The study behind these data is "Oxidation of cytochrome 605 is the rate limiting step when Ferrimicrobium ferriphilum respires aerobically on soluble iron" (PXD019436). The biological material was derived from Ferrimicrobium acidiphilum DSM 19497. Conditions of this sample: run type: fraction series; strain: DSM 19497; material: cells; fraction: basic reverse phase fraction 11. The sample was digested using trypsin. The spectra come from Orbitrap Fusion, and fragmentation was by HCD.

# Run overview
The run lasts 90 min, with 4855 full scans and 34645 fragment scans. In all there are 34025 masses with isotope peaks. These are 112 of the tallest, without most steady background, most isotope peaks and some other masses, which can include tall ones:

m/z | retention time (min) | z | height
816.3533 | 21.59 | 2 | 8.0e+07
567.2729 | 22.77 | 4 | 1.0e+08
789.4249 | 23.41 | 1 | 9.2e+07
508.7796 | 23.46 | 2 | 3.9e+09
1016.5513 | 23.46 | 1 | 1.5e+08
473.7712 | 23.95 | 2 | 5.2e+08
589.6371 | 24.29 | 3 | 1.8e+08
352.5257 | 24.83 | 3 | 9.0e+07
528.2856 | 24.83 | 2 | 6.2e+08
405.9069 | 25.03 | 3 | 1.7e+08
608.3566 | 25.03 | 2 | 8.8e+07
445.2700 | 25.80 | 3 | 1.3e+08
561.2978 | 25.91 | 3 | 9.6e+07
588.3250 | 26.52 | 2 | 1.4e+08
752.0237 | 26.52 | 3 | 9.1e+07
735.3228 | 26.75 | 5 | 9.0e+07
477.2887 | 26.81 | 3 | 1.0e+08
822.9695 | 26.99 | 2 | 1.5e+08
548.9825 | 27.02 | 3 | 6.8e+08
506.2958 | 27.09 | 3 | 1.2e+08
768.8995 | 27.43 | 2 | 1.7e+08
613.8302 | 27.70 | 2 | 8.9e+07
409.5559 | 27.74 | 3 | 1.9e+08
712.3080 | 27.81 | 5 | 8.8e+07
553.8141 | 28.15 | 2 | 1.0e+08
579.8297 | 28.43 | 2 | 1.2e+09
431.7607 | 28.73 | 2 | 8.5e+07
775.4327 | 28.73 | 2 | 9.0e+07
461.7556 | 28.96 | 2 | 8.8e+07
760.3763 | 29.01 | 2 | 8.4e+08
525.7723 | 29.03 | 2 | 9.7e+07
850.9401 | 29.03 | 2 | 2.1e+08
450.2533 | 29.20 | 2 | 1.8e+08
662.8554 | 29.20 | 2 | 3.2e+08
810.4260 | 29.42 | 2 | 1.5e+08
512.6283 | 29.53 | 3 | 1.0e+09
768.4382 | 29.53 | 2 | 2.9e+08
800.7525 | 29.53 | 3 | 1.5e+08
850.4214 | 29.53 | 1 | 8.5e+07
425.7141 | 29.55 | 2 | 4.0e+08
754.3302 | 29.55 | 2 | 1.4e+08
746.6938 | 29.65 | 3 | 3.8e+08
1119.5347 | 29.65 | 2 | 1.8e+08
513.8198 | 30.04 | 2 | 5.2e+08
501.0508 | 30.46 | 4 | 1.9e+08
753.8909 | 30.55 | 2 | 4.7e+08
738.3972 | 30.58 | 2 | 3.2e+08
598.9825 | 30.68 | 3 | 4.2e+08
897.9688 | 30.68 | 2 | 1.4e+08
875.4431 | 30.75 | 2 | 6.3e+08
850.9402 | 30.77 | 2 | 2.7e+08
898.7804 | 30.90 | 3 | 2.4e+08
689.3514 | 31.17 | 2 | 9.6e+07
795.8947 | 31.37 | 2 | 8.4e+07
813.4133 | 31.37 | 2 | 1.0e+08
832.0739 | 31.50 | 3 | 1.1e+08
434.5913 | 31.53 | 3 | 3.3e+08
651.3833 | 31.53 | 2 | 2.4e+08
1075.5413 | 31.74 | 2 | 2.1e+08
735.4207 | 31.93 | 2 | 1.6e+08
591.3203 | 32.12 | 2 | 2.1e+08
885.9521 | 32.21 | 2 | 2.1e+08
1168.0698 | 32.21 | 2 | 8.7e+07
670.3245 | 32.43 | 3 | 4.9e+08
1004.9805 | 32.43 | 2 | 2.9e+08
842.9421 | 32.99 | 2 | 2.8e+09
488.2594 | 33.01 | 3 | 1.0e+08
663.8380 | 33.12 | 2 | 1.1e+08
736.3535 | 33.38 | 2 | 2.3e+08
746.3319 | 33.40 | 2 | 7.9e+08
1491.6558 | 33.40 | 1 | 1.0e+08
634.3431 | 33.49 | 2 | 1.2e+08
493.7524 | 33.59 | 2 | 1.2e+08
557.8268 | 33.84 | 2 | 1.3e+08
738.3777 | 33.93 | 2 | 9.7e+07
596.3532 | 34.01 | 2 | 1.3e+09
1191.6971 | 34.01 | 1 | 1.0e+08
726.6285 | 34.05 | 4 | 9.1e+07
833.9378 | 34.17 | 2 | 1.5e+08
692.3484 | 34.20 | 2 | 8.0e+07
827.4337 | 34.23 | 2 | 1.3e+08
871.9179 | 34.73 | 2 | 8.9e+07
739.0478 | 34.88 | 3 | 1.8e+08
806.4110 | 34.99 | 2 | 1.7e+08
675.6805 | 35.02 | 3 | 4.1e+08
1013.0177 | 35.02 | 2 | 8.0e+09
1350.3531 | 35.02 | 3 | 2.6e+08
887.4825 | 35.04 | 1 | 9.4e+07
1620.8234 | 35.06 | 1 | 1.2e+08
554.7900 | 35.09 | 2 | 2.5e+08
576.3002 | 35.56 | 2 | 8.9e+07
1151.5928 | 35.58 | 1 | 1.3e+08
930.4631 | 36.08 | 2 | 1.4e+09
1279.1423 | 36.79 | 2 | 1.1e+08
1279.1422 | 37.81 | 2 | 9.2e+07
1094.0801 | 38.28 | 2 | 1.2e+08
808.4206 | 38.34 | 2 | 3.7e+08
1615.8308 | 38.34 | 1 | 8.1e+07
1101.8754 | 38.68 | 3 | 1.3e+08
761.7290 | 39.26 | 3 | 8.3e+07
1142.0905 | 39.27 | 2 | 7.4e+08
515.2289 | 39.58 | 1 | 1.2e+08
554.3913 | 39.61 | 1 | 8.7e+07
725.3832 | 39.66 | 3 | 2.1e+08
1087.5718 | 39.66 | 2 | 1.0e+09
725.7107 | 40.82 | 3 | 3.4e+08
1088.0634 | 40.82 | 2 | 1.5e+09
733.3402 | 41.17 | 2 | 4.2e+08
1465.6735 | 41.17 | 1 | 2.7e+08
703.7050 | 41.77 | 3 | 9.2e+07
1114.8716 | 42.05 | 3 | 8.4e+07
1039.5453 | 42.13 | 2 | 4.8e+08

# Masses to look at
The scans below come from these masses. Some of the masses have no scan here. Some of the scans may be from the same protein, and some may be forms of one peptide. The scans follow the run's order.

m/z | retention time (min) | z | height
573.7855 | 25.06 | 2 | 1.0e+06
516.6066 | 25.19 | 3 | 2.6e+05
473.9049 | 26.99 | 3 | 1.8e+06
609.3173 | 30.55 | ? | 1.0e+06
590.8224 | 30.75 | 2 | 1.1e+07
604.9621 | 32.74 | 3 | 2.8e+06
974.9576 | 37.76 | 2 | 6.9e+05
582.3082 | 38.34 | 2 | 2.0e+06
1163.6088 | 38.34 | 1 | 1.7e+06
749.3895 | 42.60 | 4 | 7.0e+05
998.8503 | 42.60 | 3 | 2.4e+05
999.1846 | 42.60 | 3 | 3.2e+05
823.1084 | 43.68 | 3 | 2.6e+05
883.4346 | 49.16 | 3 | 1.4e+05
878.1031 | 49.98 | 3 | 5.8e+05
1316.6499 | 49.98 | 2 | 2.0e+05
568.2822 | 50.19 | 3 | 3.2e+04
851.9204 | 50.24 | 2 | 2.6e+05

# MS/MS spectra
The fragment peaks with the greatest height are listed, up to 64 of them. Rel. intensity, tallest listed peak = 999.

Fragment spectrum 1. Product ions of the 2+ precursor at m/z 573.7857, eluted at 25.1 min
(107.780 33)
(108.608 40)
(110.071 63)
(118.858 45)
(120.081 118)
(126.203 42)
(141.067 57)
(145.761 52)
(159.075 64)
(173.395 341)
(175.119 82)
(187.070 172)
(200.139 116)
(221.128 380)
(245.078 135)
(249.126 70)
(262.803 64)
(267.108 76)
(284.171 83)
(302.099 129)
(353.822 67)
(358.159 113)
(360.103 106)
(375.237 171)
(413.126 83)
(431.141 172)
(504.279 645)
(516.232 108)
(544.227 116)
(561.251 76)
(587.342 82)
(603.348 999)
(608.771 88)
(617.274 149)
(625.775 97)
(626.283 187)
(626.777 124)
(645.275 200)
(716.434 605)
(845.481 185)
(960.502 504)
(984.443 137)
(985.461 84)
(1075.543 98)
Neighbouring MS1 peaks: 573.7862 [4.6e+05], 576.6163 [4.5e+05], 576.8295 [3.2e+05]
Identified fragments: 159.075: a2, 175.119: y1, 187.070: b2, 245.078: internal-DE, 302.099: b3, 358.159: internal-DEL, 360.103: internal-DDE, 375.237: y3, 413.126: b4-H2O, 431.141: b4, 504.279: y4, 516.232: a5, 544.227: b5, 603.348: y5, 716.434: y6, 845.481: y7, 960.502: y8, 1075.543: y9
First choice: ADDELVQ(+0.98)TVR [almost certain]
Source protein: Acetyl-coenzyme A synthetase (acsA3, A0A0D8FSF9)

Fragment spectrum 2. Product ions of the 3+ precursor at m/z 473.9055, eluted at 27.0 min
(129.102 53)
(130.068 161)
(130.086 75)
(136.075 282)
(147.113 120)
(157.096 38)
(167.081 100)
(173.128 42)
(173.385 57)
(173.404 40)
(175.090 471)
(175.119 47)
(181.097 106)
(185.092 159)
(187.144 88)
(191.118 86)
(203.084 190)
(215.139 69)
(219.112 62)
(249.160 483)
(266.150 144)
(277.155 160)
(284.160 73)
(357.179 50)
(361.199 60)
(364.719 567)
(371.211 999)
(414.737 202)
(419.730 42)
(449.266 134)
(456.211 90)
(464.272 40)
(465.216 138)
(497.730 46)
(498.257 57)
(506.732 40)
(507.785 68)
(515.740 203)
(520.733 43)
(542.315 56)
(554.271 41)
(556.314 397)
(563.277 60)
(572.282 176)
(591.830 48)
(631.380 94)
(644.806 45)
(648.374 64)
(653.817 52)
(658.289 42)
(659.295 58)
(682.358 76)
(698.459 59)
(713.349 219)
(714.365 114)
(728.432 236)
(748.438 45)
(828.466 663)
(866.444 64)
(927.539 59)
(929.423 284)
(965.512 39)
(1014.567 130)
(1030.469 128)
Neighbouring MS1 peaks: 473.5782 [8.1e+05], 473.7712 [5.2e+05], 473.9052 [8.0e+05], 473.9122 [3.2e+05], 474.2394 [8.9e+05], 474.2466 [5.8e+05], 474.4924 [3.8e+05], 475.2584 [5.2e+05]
Identified fragments: 136.075: Imm-Y, 175.119: y1, 249.160: a2, 277.155: b2, 357.179: y6 2+, 361.199: y2, 456.211: y8-H2O 2+, 465.216: y8 2+, 498.257: y3, 506.732: y9-H2O 2+, 515.740: y9 2+, 563.277: y10-H2O 2+, 572.282: y10 2+, 644.806: y11-H2O 2+, 653.817: y11 2+, 713.349: y6, 929.423: y8, 1030.469: y9
First choice: LYLTTN(+0.98)GGTHWR [highly likely]
Source protein: Ycf48-like protein (FEAC_01790, A0A0D8FZ06)

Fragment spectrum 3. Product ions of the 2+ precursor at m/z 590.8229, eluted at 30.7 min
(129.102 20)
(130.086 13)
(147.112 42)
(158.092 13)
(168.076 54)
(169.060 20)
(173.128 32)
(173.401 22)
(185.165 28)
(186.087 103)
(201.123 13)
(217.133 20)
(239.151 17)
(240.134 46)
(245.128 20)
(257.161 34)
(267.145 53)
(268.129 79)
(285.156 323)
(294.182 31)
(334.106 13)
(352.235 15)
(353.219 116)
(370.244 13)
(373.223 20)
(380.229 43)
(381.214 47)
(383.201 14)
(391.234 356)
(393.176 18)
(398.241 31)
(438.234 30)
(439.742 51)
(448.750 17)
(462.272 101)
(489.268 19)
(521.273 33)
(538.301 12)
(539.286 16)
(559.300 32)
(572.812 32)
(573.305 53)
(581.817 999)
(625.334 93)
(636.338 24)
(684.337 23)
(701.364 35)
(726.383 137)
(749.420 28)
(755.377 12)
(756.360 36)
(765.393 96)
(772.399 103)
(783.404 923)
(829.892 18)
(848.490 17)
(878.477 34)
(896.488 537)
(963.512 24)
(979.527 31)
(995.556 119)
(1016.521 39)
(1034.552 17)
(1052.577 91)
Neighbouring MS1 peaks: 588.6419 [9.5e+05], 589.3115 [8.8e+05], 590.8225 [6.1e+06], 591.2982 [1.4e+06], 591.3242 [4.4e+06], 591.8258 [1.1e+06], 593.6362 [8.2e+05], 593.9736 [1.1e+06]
Identified fragments: 129.102: y1-H2O, 130.086: y1-NH3, 147.112: y1, 158.092: a2, 168.076: b2-H2O, 169.060: b2-NH3, 186.087: b2, 217.133: internal-PF-CO, 245.128: internal-PF, 257.161: a3, 267.145: b3-H2O, 268.129: b3-NH3, 285.156: b3, 294.182: y2, 370.244: a4, 373.223: y3-H2O, 380.229: b4-H2O, 381.214: b4-NH3, 383.201: y7-H2O 2+, 391.234: y3, 393.176: internal-GTYA, 398.241: b4, 438.234: b5-NH3, 439.742: y8-H2O 2+, 448.750: y8 2+, 462.272: y4, 538.301: b6-H2O, 539.286: b6-NH3, 581.817: parent-H2O 2+, 625.334: y5, 701.364: b7-H2O, 726.383: y6, 765.393: y7-H2O, 772.399: b8-H2O, 783.404: y7, 878.477: y8-H2O, 896.488: y8, 995.556: y9, 1016.521: b10-H2O, 1052.577: y10
First choice: QGVIGTYAPFK [almost certain]
Source protein: 2-oxoisovalerate dehydrogenase subunit alpha (bkdA, A0A0D8FVA3)
Another precursor seems to contribute: M(+15.99)ADVLFGVEGK (2+, m/z 591.30): 334.106: b3, 489.268: y5, 636.338: y6, 749.420: y7, 848.490: y8, 963.512: y9, 1034.552: y10

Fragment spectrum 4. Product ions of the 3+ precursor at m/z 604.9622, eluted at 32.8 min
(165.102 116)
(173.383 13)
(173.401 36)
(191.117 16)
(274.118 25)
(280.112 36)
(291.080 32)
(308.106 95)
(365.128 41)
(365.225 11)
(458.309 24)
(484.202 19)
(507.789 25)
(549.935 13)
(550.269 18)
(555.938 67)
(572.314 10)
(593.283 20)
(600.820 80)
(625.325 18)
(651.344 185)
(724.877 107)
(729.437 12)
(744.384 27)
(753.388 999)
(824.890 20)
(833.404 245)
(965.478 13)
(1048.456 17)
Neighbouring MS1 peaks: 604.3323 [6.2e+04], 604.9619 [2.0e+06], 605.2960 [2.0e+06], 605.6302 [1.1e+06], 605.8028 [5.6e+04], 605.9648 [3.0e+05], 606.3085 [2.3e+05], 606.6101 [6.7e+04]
Identified fragments: 280.112: a2, 308.106: b2, 365.128: b3, 365.225: y6 2+, 458.309: y4, 507.789: y9 2+, 555.938: y15 3+, 572.314: y10 2+, 600.820: y11 2+, 651.344: y12 2+, 724.877: y13 2+, 729.437: y6, 744.384: y14-H2O 2+, 753.388: y14 2+, 824.890: y15-NH3 2+, 833.404: y15 2+
First choice: FC(+57.02)GFTGELGDRDLIGR [almost certain]
Source protein: Acetyl-coenzyme A synthetase (acsA3, A0A0D8FSF9)

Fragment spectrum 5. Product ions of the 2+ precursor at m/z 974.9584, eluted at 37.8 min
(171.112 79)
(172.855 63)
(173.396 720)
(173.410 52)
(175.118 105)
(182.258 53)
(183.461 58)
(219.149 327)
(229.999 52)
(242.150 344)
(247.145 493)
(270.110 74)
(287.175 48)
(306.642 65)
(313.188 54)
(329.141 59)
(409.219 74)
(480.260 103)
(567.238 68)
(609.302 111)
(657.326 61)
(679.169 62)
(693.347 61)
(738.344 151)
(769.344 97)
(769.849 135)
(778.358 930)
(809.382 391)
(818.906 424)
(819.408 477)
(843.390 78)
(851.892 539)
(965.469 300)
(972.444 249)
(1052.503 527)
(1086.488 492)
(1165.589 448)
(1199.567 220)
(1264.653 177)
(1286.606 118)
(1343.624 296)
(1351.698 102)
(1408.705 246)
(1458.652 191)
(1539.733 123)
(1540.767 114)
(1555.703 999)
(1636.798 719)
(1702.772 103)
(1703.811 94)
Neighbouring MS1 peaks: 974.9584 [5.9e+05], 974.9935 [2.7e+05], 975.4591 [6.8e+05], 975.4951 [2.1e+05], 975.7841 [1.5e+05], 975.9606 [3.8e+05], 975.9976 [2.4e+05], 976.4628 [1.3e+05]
Identified fragments: 175.118: y1, 219.149: a2, 247.145: b2, 270.110: internal-PDG, 409.219: y3, 480.260: y4, 609.302: y5, 738.344: y6, 769.344: y14-H2O 2+, 769.849: y14-NH3 2+, 778.358: y14 2+, 809.382: y7, 851.892: y15 2+, 972.444: y8, 1086.488: y9, 1199.567: y10, 1286.606: y11, 1343.624: y12, 1458.652: y13, 1555.703: y14, 1702.772: y15
First choice: VFFPDGSLNYAEEAYAR [almost certain]
Source protein: Acetyl-coenzyme A synthetase (acsA3, A0A0D8FSF9)

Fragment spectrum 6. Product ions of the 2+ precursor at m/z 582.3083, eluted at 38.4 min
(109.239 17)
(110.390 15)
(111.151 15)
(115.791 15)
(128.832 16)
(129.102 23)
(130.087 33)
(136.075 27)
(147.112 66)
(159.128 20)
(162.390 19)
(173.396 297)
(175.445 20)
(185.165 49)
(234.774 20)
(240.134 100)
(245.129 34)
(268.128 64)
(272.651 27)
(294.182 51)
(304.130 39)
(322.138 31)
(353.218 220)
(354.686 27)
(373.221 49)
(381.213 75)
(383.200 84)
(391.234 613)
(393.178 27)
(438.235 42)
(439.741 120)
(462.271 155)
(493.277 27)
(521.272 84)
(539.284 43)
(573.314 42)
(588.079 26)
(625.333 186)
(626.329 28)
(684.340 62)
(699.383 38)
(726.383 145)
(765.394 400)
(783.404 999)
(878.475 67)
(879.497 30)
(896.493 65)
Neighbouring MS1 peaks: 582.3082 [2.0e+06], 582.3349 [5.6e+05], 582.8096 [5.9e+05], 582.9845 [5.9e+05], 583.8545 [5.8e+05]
Relative to scan 3, the neutral mass is about 17.03 Da lighter. Recurring here: that scan's y1, y2, y3, y4, y5, y6, y7 and y8. Moved by the same mass: scan 3's b3 to 268.128, b4 to 381.213.
Identified fragments: 129.102: y1-H2O, 130.087: y1-NH3, 136.075: Imm-Y, 147.112: y1, 240.134: a3, 245.129: internal-PF, 268.128: b3, 294.182: y2, 304.130: internal-GTY-H2O, 322.138: internal-GTY, 353.218: a4, 354.686: y6-H2O 2+, 373.221: y3-H2O, 381.213: b4, 383.200: y7-H2O 2+, 391.234: y3, 393.178: internal-GTYA, 438.235: b5, 439.741: y8-H2O 2+, 462.271: y4, 521.272: b6-H2O, 539.284: b6, 625.333: y5, 684.340: b7-H2O, 726.383: y6, 765.394: y7-H2O, 783.404: y7, 878.475: y8-H2O, 896.493: y8
First choice: (-17.03)-QGVIGTYAPFK [almost certain]
Source protein: 2-oxoisovalerate dehydrogenase subunit alpha (bkdA, A0A0D8FVA3)

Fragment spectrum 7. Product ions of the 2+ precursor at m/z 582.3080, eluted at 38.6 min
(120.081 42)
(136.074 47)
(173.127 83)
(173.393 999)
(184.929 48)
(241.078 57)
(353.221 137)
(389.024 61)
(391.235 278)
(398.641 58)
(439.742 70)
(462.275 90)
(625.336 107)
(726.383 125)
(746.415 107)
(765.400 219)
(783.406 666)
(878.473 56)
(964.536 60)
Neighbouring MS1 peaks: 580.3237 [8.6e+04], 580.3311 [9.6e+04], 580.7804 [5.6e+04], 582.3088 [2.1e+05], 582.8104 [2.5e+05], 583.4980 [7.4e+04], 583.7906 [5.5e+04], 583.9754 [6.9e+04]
The same precursor as scan 6 and at about the same time. Shared peaks include scan 6's y3, y4, y5, y6 and y7.
Identified fragments: 120.081: Imm-F, 136.074: Imm-Y, 391.235: y3, 439.742: y8-H2O 2+, 462.275: y4, 625.336: y5, 726.383: y6, 765.400: y7-H2O, 783.406: y7, 878.473: y8-H2O
First choice: (-17.03)-QGVIGTYAPFK [almost certain]
Source protein: 2-oxoisovalerate dehydrogenase subunit alpha (bkdA, A0A0D8FVA3)

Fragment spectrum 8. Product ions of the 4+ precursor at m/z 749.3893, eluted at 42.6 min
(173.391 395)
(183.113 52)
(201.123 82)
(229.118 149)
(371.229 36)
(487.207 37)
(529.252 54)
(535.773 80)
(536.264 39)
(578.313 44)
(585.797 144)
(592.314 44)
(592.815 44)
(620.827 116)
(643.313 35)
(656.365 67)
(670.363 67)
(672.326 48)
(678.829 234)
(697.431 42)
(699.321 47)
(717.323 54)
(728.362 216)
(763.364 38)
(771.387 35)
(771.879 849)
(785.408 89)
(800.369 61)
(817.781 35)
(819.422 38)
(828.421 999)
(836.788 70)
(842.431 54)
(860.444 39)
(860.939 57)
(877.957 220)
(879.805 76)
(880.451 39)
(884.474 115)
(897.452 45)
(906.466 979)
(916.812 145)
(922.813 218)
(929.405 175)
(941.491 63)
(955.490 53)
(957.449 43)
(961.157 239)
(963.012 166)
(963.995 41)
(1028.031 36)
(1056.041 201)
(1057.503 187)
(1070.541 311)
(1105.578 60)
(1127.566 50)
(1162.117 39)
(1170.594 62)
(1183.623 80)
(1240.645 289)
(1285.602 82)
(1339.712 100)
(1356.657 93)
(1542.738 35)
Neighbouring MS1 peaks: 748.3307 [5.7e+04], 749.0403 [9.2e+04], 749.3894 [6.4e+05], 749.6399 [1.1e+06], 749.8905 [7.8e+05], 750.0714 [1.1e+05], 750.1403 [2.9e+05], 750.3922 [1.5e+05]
Identified fragments: 201.123: a2, 229.118: b2, 371.229: internal-IKE, 487.207: b4, 529.252: y8 2+, 535.773: b10 2+, 585.797: y9 2+, 592.314: b11 2+, 592.815: b11 2+ isotope, 620.827: b12 2+, 643.313: y10 2+, 670.363: b13 2+, 672.326: b6, 678.829: y11 2+, 699.321: y5, 728.362: y12 2+, 763.364: y13-NH3 2+, 771.879: y13 2+, 785.408: b7, 800.369: y6, 817.781: y22 3+, 819.422: y14-H2O 2+, 828.421: y14 2+, 836.788: y23 3+, 877.957: y15 2+, 879.805: y24 3+, 884.474: b8, 897.452: y16-H2O 2+, 906.466: y16 2+, 922.813: y25 3+, 929.405: y7, 941.491: b9, 961.157: y26 3+, 963.012: y17 2+, 1056.041: y19 2+, 1057.503: y8, 1070.541: b10, 1105.578: y20 2+, 1162.117: y21 2+, 1170.594: y9, 1183.623: b11, 1240.645: b12, 1285.602: y10, 1339.712: b13, 1356.657: y11, 1542.738: y13
First choice: LDEEGKLVGELGVLSVADIKETYETMR [almost certain]
Source protein: 2-oxoisovalerate dehydrogenase subunit alpha (bkdA, A0A0D8FVA3)

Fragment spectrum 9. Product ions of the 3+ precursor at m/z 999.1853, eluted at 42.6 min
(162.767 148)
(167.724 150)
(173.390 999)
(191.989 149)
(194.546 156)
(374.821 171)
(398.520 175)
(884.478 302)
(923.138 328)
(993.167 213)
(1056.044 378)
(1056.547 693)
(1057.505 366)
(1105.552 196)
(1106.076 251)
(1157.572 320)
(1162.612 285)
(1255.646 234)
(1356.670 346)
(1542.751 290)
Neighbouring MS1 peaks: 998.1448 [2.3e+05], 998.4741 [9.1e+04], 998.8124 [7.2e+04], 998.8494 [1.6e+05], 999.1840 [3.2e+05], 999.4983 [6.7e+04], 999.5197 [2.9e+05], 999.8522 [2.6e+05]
Identified fragments: 884.478: b8, 993.167: parent-NH3 3+, 1056.044: y19 2+, 1056.547: y19 2+ isotope, 1057.505: y8, 1356.670: y11, 1542.751: y13
First choice: LDEEGKLVGELGVLSVADIKETYETMR picked at isotope +1 [about even]
Source protein: 2-oxoisovalerate dehydrogenase subunit alpha (bkdA, A0A0D8FVA3), if the peptide is right

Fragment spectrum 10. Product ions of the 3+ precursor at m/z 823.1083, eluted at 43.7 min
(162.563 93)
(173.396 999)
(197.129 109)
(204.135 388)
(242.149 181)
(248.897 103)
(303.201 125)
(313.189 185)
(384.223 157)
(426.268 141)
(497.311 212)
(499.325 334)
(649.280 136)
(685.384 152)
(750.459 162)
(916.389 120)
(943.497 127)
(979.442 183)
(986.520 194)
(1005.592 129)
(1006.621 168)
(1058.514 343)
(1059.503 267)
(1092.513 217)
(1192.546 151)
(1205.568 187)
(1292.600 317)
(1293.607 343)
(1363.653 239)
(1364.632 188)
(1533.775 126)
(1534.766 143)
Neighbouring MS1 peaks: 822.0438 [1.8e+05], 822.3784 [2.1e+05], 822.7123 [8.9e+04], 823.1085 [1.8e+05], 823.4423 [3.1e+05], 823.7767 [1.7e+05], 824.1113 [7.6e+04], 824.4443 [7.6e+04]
Identified fragments: 204.135: y2, 242.149: b3, 303.201: y3, 426.268: b5, 497.311: b6, 499.325: y5, 685.384: y7, 1005.592: b12, 1058.514: y10, 1205.568: y11, 1292.600: y12, 1293.607: y12 isotope, 1363.653: y13
First choice: AGLIAAPALGVAVASFDEQ(+0.98)GEPVVGK [highly likely]
Source protein: Acetyl-coenzyme A synthetase (acsA3, A0A0D8FSF9)

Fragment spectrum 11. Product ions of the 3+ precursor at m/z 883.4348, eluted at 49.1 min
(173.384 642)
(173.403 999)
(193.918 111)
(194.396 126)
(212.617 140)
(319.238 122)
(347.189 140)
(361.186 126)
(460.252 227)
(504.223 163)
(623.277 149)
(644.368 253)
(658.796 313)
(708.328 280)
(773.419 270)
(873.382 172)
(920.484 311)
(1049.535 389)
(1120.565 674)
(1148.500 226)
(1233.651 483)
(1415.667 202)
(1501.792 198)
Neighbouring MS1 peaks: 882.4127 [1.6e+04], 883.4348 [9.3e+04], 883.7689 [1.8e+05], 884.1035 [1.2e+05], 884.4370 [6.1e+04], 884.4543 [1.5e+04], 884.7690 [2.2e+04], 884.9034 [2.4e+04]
Identified fragments: 361.186: y3, 460.252: y4, 644.368: y6, 773.419: y7, 920.484: y8, 1049.535: y9, 1120.565: y10, 1148.500: b12, 1233.651: y11, 1415.667: b15
First choice: M(+15.99)ADVASADSVANPAVLAEFEALVEGR [highly likely]
Source protein: Acetyl-coenzyme A synthetase (acsA3, A0A0D8FSF9)

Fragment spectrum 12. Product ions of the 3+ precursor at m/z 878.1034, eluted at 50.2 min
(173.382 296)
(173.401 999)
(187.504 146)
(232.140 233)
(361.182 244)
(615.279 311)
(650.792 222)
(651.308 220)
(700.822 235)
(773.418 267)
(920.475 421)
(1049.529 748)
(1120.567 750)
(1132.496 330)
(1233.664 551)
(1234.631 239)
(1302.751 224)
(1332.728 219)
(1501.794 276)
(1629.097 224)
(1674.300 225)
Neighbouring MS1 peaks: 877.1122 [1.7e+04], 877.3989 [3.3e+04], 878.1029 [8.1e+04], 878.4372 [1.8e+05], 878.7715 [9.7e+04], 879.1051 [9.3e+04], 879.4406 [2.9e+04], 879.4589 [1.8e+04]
Relative to scan 11, this peptide measures about 15.99 Da lighter. The peaks in common include that scan's y3, y7, y8, y9, y10 and y11. Shifted by that mass: that scan's b12 to 1132.496.
Identified fragments: 232.140: y2, 361.182: y3, 773.418: y7, 920.475: y8, 1049.529: y9, 1120.567: y10, 1132.496: b12, 1233.664: y11, 1332.728: y12
First choice: MADVASADSVANPAVLAEFEALVEGR [highly likely]
Source protein: Acetyl-coenzyme A synthetase (acsA3, A0A0D8FSF9)

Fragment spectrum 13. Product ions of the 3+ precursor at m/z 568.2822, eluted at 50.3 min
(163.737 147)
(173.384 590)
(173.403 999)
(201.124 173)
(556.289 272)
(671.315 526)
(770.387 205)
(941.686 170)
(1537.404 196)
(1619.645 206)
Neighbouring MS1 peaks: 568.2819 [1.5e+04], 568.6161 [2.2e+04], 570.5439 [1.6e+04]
Identified fragments: 201.124: a2, 556.289: y4, 671.315: y5, 770.387: y6
First choice: DLVYVEDVVDAFYR [about even]
Source protein: UDP-glucose 4-epimerase (FEAC_00870, A0A0D8FY00), if the peptide is right

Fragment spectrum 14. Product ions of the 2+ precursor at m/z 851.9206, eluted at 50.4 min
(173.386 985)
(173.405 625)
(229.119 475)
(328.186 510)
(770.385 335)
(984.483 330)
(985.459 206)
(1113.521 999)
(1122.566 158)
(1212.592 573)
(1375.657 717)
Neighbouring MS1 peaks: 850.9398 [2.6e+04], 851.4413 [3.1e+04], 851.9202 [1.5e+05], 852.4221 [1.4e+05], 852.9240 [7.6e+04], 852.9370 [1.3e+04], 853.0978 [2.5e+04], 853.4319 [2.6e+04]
Identified fragments: 229.119: b2, 328.186: b3, 770.385: y6, 984.483: y8, 1113.521: y9, 1212.592: y10, 1375.657: y11
First choice: DLVYVEDVVDAFYR [highly likely]
Source protein: UDP-glucose 4-epimerase (FEAC_00870, A0A0D8FY00)

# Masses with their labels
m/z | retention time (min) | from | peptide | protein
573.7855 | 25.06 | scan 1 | ADDELVQ(+0.98)TVR | acsA3
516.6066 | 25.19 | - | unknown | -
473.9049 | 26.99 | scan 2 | LYLTTN(+0.98)GGTHWR | Ycf48-like protein (A0A0D8FZ06)
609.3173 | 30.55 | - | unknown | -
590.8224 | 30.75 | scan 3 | QGVIGTYAPFK | bkdA
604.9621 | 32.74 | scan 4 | FC(+57.02)GFTGELGDRDLIGR | acsA3
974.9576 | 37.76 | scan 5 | VFFPDGSLNYAEEAYAR | acsA3
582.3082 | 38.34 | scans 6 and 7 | (-17.03)-QGVIGTYAPFK | bkdA
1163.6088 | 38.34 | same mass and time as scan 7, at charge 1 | (-17.03)-QGVIGTYAPFK | bkdA
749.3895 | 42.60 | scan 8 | LDEEGKLVGELGVLSVADIKETYETMR | bkdA
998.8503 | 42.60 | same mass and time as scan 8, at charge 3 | LDEEGKLVGELGVLSVADIKETYETMR | bkdA
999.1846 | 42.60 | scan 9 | LDEEGKLVGELGVLSVADIKETYETMR picked at isotope +1 (uncertain) | bkdA, if the peptide is right
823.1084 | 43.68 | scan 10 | AGLIAAPALGVAVASFDEQ(+0.98)GEPVVGK | acsA3
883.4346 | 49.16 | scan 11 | M(+15.99)ADVASADSVANPAVLAEFEALVEGR | acsA3
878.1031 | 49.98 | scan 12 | MADVASADSVANPAVLAEFEALVEGR | acsA3
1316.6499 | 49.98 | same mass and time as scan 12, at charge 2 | MADVASADSVANPAVLAEFEALVEGR | acsA3
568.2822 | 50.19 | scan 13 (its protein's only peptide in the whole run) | DLVYVEDVVDAFYR (uncertain) | UDP-glucose 4-epimerase (A0A0D8FY00), if the peptide is right (rests on one peptide)
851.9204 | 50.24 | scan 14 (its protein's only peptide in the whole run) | DLVYVEDVVDAFYR | UDP-glucose 4-epimerase (A0A0D8FY00) (rests on one peptide)

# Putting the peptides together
- Scans 1, 4, 5, 10, 11 and 12: 5 peptides of Acetyl-coenzyme A synthetase (acsA3, A0A0D8FSF9). These scans cover residues 59-74, 79-95, 432-457, 568-577 and 621-646 of its 648 residues.
- Scans 3, 6, 7 and 8: 2 peptides of 2-oxoisovalerate dehydrogenase subunit alpha (bkdA, A0A0D8FVA3). These scans cover residues 14-40 and 55-65 of its 356 residues. Scan 9 may belong here too.